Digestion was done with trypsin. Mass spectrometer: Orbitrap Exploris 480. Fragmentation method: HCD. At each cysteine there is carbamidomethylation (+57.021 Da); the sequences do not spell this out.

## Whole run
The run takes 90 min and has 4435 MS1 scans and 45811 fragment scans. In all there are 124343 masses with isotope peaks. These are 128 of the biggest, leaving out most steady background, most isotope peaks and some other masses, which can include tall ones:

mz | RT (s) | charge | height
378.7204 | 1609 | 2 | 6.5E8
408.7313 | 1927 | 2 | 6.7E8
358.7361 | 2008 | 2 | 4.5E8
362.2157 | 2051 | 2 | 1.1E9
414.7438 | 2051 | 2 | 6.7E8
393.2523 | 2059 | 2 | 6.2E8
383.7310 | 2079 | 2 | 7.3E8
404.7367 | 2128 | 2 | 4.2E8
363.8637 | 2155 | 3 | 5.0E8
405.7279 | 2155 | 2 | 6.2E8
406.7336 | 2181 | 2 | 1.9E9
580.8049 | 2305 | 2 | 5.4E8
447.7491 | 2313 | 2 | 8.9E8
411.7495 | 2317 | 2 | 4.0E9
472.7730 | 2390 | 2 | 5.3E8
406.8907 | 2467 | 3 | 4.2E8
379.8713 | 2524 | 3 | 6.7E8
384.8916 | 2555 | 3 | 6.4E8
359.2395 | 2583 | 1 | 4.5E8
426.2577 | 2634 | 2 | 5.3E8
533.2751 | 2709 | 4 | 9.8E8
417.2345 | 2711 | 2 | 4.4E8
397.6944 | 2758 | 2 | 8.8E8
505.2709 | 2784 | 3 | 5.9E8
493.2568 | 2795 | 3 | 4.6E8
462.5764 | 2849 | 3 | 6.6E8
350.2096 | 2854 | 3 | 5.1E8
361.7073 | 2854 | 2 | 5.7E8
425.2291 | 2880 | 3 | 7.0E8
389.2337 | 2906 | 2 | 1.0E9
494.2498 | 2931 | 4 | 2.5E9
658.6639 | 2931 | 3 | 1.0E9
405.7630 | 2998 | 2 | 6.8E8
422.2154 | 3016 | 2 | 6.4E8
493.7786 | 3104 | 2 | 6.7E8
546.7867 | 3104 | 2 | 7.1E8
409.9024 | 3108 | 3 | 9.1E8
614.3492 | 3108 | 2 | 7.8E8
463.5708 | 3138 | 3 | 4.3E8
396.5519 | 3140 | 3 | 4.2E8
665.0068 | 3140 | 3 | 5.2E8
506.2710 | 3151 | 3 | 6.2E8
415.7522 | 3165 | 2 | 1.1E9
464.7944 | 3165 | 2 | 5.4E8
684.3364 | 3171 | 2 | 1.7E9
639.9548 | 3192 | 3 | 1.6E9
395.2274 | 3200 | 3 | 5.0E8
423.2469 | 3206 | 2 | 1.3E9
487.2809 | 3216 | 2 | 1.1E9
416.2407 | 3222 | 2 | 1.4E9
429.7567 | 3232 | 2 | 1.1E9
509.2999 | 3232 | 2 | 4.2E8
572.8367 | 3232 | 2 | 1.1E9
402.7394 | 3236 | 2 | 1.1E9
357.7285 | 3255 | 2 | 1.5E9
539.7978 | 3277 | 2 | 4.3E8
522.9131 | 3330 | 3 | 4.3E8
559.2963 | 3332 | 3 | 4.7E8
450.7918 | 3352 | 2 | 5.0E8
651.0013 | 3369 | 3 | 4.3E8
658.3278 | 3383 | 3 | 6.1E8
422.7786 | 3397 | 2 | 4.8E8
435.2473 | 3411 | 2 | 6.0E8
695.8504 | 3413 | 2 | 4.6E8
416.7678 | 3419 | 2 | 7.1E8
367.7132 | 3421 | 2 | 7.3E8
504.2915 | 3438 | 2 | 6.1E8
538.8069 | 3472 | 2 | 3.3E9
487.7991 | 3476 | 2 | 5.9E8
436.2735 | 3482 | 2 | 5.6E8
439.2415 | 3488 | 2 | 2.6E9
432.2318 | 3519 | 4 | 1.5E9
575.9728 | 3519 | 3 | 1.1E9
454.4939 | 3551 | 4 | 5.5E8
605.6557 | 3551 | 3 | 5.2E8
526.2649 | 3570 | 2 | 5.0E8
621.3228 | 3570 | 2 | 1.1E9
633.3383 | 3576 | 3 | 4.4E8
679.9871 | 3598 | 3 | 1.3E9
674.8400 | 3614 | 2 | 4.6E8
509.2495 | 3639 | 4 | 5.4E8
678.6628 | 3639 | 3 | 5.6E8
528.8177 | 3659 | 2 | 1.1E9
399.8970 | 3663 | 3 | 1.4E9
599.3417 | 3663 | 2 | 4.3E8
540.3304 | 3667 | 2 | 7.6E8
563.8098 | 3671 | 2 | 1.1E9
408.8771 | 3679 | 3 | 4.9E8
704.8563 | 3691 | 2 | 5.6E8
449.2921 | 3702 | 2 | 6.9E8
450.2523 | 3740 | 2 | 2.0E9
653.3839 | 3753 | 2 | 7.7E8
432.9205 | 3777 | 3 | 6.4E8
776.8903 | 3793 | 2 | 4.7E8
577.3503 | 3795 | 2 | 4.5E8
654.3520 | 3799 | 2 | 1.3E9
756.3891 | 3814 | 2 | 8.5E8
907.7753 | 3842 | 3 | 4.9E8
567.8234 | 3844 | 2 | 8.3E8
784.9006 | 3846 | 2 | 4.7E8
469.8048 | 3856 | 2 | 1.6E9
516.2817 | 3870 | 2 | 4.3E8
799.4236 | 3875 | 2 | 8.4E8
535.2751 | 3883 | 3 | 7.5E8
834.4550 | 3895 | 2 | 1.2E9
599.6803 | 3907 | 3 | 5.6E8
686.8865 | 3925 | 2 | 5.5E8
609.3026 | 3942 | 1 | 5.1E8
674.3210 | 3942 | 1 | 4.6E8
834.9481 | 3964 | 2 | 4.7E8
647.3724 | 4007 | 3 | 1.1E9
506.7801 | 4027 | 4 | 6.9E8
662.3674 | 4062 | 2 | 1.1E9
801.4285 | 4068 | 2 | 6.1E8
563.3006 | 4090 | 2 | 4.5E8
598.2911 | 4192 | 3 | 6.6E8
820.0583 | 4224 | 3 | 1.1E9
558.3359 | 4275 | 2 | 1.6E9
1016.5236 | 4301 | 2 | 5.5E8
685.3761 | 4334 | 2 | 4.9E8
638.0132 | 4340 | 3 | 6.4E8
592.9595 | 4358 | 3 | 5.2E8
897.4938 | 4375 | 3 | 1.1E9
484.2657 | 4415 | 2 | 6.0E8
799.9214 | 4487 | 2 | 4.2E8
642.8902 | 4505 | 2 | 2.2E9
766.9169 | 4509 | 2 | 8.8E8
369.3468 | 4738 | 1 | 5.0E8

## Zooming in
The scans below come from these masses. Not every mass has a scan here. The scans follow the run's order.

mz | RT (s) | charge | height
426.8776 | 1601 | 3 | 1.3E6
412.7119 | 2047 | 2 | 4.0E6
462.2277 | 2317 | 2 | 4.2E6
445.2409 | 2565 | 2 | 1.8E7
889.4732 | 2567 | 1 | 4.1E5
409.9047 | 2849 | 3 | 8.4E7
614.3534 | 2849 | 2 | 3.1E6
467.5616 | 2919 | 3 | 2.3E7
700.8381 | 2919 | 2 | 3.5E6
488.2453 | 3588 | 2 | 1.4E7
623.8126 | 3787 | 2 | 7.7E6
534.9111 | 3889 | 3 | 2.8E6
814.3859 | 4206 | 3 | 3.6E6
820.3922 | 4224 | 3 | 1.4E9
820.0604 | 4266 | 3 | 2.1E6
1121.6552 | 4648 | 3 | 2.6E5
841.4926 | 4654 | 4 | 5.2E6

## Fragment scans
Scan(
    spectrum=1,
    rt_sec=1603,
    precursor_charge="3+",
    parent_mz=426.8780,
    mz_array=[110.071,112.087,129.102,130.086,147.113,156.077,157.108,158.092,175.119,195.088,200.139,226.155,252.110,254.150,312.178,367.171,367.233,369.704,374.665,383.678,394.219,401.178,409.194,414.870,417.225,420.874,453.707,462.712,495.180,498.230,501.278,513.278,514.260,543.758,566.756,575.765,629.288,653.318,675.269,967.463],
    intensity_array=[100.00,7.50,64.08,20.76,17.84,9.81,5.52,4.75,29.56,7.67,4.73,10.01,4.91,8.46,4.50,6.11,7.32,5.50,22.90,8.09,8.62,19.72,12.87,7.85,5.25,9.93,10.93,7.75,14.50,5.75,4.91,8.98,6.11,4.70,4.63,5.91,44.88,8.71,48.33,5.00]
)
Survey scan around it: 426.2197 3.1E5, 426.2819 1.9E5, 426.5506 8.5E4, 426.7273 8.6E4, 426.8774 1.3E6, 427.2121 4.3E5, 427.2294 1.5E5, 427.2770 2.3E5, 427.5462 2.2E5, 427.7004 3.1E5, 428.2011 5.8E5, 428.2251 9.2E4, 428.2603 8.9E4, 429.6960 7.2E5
Matched peaks:
y1	147.113
y5	513.278
b3	401.178
b4	514.260
b5	629.288
b6++	383.678
b8++	462.712
b9++	498.230
b10++	566.756
y1-H2O	129.102
y1-NH3	130.086
y4-H2O	394.219
b8-H2O++	453.707
prec-H2O+++	420.874
internal HTGA	367.171
imm H	110.071
imm R-NH3	112.087
Top candidate: REDLN(+0.98)HTGAHK [99%]

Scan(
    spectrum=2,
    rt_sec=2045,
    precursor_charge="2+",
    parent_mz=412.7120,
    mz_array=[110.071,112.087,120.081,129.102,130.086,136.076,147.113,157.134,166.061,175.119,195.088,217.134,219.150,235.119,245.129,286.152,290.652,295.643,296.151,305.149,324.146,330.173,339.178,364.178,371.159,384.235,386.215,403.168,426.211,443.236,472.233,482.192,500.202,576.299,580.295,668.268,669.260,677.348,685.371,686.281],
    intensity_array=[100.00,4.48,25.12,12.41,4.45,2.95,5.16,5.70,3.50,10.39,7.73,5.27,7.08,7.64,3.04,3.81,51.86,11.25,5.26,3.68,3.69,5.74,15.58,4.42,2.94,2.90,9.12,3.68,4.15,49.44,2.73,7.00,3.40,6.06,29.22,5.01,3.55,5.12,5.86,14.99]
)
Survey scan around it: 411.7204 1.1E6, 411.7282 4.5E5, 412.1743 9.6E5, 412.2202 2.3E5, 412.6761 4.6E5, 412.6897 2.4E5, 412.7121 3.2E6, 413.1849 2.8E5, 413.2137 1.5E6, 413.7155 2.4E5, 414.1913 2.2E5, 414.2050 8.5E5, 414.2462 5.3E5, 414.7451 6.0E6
Matched peaks:
y1	175.119
y3	386.215
y4	443.236
y5	580.295
y5++	290.652
y6	677.348
y6++	339.178
b2	245.129
y4-NH3	426.211
b3-H2O	364.178
a2	217.134
internal HG	195.088
internal PH	235.119
imm H	110.071
imm R-NH3	112.087
imm F	120.081
Top candidate: FPHGPNR [98%]

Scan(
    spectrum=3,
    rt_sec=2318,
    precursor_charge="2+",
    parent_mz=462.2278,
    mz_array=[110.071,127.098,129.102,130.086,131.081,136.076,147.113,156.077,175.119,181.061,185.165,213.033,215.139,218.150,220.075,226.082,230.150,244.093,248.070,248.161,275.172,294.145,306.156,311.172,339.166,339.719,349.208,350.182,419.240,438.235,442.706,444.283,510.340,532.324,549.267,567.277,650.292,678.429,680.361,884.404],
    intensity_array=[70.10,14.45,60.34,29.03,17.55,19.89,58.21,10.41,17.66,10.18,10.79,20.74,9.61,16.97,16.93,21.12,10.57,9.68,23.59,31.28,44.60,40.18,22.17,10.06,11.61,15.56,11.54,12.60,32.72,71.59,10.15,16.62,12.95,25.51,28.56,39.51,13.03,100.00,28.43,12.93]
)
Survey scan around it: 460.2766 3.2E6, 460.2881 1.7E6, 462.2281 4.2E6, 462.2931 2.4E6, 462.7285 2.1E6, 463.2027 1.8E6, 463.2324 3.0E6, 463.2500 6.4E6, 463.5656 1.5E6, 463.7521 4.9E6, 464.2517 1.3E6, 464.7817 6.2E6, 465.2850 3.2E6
Matched peaks:
y1	147.113
y2	218.150
y3	275.172
y4	438.235
y5	567.277
y6	680.361
b2	244.093
y1-H2O	129.102
y1-NH3	130.086
y5-H2O	549.267
b2-H2O	226.082
b3-H2O	339.166
imm Y	136.076
Top candidate: ENLEYGAK [99%]

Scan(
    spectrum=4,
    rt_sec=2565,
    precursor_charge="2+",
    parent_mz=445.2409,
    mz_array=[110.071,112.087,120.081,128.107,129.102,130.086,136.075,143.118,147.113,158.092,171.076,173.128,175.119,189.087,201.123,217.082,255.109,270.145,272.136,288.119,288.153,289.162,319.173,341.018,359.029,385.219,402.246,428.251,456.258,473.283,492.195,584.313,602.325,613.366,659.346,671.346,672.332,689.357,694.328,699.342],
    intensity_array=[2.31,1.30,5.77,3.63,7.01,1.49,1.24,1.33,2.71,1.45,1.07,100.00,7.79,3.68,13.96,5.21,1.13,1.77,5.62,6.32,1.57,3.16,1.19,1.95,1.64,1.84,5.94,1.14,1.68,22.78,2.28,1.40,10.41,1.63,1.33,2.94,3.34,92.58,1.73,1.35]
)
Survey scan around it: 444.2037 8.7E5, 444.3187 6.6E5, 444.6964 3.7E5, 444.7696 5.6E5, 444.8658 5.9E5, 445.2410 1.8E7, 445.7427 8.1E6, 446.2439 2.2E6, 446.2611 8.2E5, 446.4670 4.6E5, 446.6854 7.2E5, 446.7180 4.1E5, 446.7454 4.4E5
Matched peaks:
y1	175.119
y2	289.162
y3	402.246
y4	473.283
y5	602.325
y6	689.357
b2	201.123
b3	288.153
y1-NH3	158.092
y2-NH3	272.136
y3-NH3	385.219
y4-NH3	456.258
y5-H2O	584.313
y6-H2O	671.346
y6-NH3	672.332
b3-H2O	270.145
a2	173.128
internal SE-CO	189.087
internal SE	217.082
internal SEA	288.119
imm R-NH3	112.087
Top candidate: SISEALNR [99%]

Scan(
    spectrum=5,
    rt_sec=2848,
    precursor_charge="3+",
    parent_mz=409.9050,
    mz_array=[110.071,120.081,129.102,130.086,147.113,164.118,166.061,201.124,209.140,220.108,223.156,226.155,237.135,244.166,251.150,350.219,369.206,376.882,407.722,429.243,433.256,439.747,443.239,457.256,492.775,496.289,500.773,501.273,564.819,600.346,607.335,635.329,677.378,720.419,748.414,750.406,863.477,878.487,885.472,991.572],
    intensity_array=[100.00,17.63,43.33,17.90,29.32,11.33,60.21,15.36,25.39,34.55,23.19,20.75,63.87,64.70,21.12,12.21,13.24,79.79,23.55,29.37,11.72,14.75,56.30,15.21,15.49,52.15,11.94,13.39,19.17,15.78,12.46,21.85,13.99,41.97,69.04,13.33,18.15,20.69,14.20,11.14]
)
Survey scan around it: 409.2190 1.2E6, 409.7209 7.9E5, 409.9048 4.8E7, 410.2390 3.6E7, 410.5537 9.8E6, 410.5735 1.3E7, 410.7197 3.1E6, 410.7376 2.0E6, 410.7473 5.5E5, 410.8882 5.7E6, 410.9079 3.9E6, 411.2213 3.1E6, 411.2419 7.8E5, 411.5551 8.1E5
Matched peaks:
y1	147.113
y2	244.166
y7	878.487
y7++	439.747
y8	991.572
y8++	496.289
y9++	564.819
y9+++	376.882
b2	237.135
b3	350.219
b7++	457.256
b8++	492.775
y1-H2O	129.102
y1-NH3	130.086
y2-H2O	226.155
a2	209.140
internal HL-CO	223.156
internal HL	251.150
internal LYR	433.256
imm H	110.071
imm F	120.081
Top candidate: VHLYRPFAPK [99%]

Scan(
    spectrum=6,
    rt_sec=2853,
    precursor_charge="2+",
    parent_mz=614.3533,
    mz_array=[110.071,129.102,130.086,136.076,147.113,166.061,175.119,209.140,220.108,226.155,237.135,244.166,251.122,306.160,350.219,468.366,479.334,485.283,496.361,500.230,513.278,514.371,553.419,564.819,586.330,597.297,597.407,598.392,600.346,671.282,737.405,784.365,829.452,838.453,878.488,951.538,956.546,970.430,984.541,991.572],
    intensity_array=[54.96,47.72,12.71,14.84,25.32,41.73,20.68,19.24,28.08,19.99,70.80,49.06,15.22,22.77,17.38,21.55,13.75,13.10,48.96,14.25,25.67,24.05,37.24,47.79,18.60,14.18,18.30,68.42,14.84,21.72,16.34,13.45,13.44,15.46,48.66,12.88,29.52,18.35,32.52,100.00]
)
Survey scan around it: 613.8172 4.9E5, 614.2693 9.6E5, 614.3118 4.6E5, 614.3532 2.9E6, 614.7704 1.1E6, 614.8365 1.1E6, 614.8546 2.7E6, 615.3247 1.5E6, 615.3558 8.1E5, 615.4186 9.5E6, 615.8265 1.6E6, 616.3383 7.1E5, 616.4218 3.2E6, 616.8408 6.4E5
The same neutral mass as scan 5, in a different charge state and at about the same time. Recurring here: scan 5's b2, b3, y1, y2, y7, y8 and y9++.
Matched peaks:
y1	147.113
y2	244.166
y7	878.488
y8	991.572
y9++	564.819
b2	237.135
b3	350.219
b4	513.278
b8	984.541
y1-H2O	129.102
y1-NH3	130.086
y2-H2O	226.155
a2	209.140
a4	485.283
a8	956.546
imm H	110.071
imm Y	136.076
Top candidate: VHLYRPFAPK [99%]

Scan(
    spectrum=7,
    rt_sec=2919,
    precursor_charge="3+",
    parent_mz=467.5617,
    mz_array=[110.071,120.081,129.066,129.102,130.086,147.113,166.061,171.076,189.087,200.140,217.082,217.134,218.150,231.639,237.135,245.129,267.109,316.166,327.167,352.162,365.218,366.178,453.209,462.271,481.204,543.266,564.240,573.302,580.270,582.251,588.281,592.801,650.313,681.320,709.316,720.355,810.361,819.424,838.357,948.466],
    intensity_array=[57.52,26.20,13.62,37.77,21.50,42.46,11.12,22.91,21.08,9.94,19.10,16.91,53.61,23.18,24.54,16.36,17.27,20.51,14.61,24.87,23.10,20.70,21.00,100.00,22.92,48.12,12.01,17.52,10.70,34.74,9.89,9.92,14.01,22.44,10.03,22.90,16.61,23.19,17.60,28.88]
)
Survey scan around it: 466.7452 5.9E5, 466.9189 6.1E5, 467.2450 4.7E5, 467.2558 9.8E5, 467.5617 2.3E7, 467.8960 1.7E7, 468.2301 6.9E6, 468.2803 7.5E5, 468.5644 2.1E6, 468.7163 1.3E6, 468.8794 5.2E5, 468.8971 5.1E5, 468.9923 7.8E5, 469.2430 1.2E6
Matched peaks:
y1	147.113
y2	218.150
y3	365.218
y4	462.271
y4++	231.639
y6	720.355
y7	819.424
y8	948.466
y9++	543.266
y10++	592.801
y11++	650.313
b2	217.082
b4	453.209
b5	582.251
b6	681.320
b7	810.361
y1-H2O	129.102
y1-NH3	130.086
y2-H2O	200.140
y5-H2O	573.302
b5-H2O	564.240
a2	189.087
internal PF-CO	217.134
internal VH	237.135
internal PF	245.129
internal HE	267.109
internal PFA	316.166
internal DVH	352.162
internal VHE	366.178
internal DVHE	481.204
imm H	110.071
imm F	120.081
Top candidate: TDVHEVEEPFAK [99%]

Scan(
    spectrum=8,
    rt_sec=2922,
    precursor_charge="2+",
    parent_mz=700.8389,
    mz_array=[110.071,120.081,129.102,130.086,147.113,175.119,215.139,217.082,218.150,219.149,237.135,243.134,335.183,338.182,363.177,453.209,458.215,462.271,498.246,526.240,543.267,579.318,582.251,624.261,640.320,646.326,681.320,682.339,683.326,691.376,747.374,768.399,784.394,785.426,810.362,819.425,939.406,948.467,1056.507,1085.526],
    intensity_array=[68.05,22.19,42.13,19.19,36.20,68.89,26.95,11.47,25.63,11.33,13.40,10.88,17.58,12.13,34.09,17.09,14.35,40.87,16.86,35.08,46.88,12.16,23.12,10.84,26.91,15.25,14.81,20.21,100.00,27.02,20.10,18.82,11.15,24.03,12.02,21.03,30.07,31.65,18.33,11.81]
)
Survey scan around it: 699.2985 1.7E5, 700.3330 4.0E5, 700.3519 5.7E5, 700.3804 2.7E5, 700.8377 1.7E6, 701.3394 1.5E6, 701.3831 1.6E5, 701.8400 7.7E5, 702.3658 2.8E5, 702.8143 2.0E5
Same neutral mass as scan 7, in a different charge state and at about the same time. The peaks in common include scan 7's b6, b7, y1, y2, y4, y7, y8 and y9++.
Matched peaks:
y1	147.113
y2	218.150
y4	462.271
y7	819.425
y8	948.467
y9	1085.526
y9++	543.267
b2	217.082
b4	453.209
b5	582.251
b6	681.320
b7	810.362
b8	939.406
y1-H2O	129.102
y1-NH3	130.086
internal VH	237.135
imm H	110.071
imm F	120.081
Top candidate: TDVHEVEEPFAK [99%]

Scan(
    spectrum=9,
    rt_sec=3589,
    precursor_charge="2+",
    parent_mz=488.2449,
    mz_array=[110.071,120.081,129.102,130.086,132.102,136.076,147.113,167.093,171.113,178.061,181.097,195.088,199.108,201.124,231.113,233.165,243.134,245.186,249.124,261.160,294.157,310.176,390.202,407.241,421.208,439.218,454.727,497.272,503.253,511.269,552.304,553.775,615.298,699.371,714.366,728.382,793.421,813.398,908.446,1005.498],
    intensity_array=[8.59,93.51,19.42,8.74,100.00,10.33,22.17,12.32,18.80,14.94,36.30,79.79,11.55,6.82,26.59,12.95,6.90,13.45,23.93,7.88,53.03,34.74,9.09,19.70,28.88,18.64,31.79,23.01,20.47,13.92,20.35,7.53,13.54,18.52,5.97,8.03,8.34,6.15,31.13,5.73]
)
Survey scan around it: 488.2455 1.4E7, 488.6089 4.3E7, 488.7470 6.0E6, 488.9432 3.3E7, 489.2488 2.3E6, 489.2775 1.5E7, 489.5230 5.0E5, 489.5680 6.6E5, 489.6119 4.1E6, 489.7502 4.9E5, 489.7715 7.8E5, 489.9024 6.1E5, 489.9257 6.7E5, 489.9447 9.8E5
Matched peaks:
y1	147.113
y2	310.176
y3	439.218
y4	552.304
y5	699.371
y1-H2O	129.102
y1-NH3	130.086
y3-H2O	421.208
a2	249.124
internal FIE	390.202
imm F	120.081
imm Y	136.076
Top candidate: EFFIEYK [99%]

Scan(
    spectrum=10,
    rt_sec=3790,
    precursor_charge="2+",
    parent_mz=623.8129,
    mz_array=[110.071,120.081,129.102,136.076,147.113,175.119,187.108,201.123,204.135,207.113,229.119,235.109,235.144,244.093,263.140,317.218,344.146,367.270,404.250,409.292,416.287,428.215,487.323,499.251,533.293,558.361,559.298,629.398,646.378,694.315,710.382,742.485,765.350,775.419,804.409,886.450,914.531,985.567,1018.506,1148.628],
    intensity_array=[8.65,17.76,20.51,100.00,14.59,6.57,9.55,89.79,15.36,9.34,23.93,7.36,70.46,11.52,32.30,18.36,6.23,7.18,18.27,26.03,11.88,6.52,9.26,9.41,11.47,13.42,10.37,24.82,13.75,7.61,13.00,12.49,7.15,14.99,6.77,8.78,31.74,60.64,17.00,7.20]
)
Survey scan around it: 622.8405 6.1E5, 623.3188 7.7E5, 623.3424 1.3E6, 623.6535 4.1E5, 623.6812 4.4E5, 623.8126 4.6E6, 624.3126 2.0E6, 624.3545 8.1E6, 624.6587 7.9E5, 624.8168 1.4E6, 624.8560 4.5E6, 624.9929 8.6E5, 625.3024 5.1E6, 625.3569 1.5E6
Matched peaks:
y1	147.113
y2	204.135
y3	317.218
y4	404.250
y5	533.293
y6	646.378
y7	775.419
y9	1018.506
b2	229.119
b3	344.146
y1-H2O	129.102
y2-NH3	187.108
y8-NH3	886.450
a2	201.123
Top candidate: DLDQELESLGK [99%]

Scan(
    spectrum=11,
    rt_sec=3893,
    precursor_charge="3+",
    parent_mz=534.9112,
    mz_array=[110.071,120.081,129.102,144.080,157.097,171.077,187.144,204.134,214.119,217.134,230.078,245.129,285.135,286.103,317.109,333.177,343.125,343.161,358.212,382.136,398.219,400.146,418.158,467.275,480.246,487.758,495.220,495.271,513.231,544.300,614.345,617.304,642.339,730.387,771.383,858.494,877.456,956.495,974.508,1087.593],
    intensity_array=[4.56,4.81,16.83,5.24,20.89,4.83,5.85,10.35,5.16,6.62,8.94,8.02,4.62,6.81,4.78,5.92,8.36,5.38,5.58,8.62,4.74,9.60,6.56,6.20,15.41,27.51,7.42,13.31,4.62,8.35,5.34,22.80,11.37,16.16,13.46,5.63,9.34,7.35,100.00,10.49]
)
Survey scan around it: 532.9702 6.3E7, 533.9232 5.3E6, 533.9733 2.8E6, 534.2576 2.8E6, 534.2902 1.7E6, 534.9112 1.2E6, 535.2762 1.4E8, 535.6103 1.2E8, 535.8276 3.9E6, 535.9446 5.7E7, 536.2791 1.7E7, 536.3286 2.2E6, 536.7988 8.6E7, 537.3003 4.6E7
Matched peaks: no assignments
Top candidate: unidentified
Part of the spectrum fits: VGGDSTLPFLHFEGK, charge 3, m/z 535.28; its peaks: b2 157.097, y2 204.134, b3 214.119, y3 333.177, y4 480.246, y5 617.304, y6 730.387, y7 877.456, y8 974.508, y9 1087.593

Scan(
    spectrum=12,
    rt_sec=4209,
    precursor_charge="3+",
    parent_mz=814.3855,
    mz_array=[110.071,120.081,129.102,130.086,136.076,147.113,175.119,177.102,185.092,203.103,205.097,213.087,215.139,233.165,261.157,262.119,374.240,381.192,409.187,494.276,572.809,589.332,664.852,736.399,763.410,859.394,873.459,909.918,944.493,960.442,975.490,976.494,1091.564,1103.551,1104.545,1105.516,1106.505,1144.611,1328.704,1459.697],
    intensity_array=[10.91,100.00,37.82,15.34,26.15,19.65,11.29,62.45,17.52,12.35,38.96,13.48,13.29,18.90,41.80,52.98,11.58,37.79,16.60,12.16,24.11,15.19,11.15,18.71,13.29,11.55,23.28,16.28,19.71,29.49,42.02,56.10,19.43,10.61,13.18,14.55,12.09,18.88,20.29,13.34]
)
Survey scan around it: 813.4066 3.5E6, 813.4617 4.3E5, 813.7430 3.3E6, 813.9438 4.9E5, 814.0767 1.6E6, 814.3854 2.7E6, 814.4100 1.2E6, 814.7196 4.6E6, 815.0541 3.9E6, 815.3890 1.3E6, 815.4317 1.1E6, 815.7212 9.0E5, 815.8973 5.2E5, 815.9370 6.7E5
Matched peaks:
y1	147.113
y2	261.157
y3	374.240
y5	589.332
y6	736.399
y7	873.459
y8	944.493
y9	1091.564
y13	1459.697
y15++	859.394
y16++	909.918
y17++	960.442
b2	205.097
b3	262.119
b4	409.187
y1-H2O	129.102
y1-NH3	130.086
a2	177.102
a4	381.192
internal TT-H2O	185.092
internal TT	203.103
internal IT	215.139
imm H	110.071
imm F	120.081
Top candidate: GFGFITTEEGN(-17.03)DVFAHFSQINK [70%]; alternatively something else [30%]

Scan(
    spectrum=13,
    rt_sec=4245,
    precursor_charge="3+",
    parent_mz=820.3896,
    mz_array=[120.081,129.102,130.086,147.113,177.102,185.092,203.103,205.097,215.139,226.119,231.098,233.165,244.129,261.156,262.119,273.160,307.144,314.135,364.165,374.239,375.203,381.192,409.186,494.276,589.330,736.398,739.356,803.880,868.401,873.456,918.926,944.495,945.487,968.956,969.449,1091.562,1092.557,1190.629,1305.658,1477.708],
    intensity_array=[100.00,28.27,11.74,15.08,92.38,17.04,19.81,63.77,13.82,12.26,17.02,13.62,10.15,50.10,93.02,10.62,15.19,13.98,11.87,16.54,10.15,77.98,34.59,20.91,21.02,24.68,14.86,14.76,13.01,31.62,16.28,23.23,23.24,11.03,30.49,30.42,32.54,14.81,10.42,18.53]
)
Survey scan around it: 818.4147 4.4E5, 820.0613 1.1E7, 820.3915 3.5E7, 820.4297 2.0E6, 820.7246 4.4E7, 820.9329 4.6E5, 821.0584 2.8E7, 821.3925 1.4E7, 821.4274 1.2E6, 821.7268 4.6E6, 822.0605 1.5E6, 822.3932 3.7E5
Matched peaks:
y1	147.113
y2	261.156
y3	374.239
y5	589.330
y6	736.398
y7	873.456
y8	944.495
y9	1091.562
y10	1190.629
y11	1305.658
y13	1477.708
y13++	739.356
y14++	803.880
y15++	868.401
y16++	918.926
y17++	969.449
b2	205.097
b3	262.119
b4	409.186
y1-H2O	129.102
y1-NH3	130.086
y2-NH3	244.129
a2	177.102
a4	381.192
internal TT-H2O	185.092
internal TT	203.103
internal IT	215.139
internal TE	231.098
imm F	120.081
y9 13C	1092.557
Top candidate: GFGFITTEEGN(+0.98)DVFAHFSQINK [95%]

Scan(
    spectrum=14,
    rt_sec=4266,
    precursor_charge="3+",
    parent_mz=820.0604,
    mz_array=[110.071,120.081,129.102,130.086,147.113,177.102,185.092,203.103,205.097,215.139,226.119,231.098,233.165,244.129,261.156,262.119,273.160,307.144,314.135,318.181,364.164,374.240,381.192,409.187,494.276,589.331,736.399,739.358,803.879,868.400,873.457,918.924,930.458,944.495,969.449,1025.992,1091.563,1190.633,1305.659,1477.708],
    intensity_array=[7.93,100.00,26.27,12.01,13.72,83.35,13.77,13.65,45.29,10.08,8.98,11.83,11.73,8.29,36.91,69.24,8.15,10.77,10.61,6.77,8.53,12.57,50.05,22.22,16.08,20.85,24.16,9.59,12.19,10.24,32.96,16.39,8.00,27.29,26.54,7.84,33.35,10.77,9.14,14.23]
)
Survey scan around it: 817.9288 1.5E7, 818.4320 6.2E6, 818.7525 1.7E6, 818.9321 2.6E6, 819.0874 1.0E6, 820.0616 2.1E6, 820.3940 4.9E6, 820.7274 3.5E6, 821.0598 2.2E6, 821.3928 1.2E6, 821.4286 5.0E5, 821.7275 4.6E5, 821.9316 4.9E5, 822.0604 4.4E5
Against scan 13, the neutral mass is about 0.99 Da lighter. The peaks in common include that scan's y3, y5, y6, y7, y8, y9, y10 and y11.
Matched peaks:
y1	147.113
y2	261.156
y3	374.240
y5	589.331
y6	736.399
y7	873.457
y8	944.495
y9	1091.563
y10	1190.633
y11	1305.659
b2	205.097
b3	262.119
b4	409.187
y1-H2O	129.102
y1-NH3	130.086
y2-NH3	244.129
a2	177.102
a4	381.192
internal TT-H2O	185.092
internal TT	203.103
internal IT	215.139
internal TE	231.098
internal GFI	318.181
imm H	110.071
imm F	120.081
Top candidate: GFGFITTEEGNDVFAHFSQINK [99%]

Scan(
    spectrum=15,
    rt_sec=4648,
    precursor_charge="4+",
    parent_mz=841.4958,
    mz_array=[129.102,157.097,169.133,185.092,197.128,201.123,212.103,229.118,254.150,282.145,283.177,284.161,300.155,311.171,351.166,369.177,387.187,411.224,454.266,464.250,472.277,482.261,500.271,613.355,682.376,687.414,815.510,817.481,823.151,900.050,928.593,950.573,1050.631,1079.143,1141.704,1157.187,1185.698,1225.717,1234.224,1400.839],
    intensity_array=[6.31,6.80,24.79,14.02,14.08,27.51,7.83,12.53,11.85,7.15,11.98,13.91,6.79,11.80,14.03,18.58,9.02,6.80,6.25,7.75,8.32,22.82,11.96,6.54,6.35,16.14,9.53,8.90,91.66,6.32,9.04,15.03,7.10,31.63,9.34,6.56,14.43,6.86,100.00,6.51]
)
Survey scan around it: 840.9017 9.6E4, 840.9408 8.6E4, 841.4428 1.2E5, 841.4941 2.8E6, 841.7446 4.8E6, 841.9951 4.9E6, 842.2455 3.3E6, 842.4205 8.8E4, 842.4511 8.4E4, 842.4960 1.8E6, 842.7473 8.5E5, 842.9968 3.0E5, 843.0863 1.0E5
Matched peaks:
y6	687.414
y7	815.510
y8	928.593
y10	1141.704
y12	1400.839
y16++	900.050
y17++	950.573
y19++	1050.631
y20++	1079.143
y22++	1157.187
y23++	1185.698
y24++	1234.224
y24+++	823.151
b2	229.118
b3	300.155
b4	387.187
b5	500.271
b6	613.355
y24-NH3++	1225.717
b3-H2O	282.145
b4-H2O	369.177
b5-H2O	482.261
b7-H2O	682.376
a2	201.123
a5	472.277
internal GV-CO	129.102
internal GV	157.097
internal PV-CO	169.133
internal SP	185.092
internal PV	197.128
internal PGG	212.103
internal VPG	254.150
internal SPV	284.161
internal VPGG	311.171
Top candidate: EVASLISPVPGGVGSLTTALIMKNVLKGITLQR [99%]

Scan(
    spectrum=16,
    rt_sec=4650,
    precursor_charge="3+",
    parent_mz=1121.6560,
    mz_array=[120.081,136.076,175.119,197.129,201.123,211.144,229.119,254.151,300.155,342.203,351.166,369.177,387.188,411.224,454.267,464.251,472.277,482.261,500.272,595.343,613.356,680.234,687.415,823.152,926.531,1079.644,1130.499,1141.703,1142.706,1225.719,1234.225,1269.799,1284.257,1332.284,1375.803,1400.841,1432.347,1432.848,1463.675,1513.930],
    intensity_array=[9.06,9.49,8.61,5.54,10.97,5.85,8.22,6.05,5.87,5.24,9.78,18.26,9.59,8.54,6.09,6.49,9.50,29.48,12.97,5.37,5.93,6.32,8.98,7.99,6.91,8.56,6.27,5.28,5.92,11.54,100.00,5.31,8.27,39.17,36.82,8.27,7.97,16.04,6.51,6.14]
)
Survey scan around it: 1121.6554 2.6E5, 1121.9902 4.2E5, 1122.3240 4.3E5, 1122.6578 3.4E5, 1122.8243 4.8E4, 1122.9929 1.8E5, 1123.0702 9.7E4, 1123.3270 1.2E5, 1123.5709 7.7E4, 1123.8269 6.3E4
Same neutral mass as scan 15, in a different charge state and at about the same time. The peaks in common include scan 15's b3, b4, b5, b6, y6, y10, y12 and y24++.
Matched peaks:
y1	175.119
y6	687.415
y10	1141.703
y11	1269.799
y12	1400.841
y13	1513.930
y24++	1234.225
y26++	1332.284
y27++	1375.803
y28++	1432.347
b2	229.119
b3	300.155
b4	387.188
b5	500.272
b6	613.356
y24-NH3++	1225.719
b4-H2O	369.177
b5-H2O	482.261
b6-H2O	595.343
a2	201.123
a5	472.277
internal PV	197.129
internal VPG	254.151
y10 13C	1142.706
y28++ 13C	1432.848
Top candidate: EVASLISPVPGGVGSLTTALIMKNVLKGITLQR [90%]

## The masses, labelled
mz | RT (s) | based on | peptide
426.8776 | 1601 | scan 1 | REDLN(+0.98)HTGAHK
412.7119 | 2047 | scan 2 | FPHGPNR
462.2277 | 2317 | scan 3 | ENLEYGAK
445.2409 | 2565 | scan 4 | SISEALNR
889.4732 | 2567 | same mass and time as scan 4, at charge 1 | SISEALNR
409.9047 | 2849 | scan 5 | VHLYRPFAPK
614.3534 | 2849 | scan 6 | VHLYRPFAPK
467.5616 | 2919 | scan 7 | TDVHEVEEPFAK
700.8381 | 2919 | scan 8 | TDVHEVEEPFAK
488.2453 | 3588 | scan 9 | EFFIEYK
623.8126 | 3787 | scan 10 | DLDQELESLGK
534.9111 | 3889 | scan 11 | not assigned
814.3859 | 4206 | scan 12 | GFGFITTEEGN(-17.03)DVFAHFSQINK (uncertain)
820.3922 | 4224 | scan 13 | GFGFITTEEGN(+0.98)DVFAHFSQINK
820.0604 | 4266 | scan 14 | GFGFITTEEGNDVFAHFSQINK
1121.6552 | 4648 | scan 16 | EVASLISPVPGGVGSLTTALIMKNVLKGITLQR
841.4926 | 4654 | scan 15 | EVASLISPVPGGVGSLTTALIMKNVLKGITLQR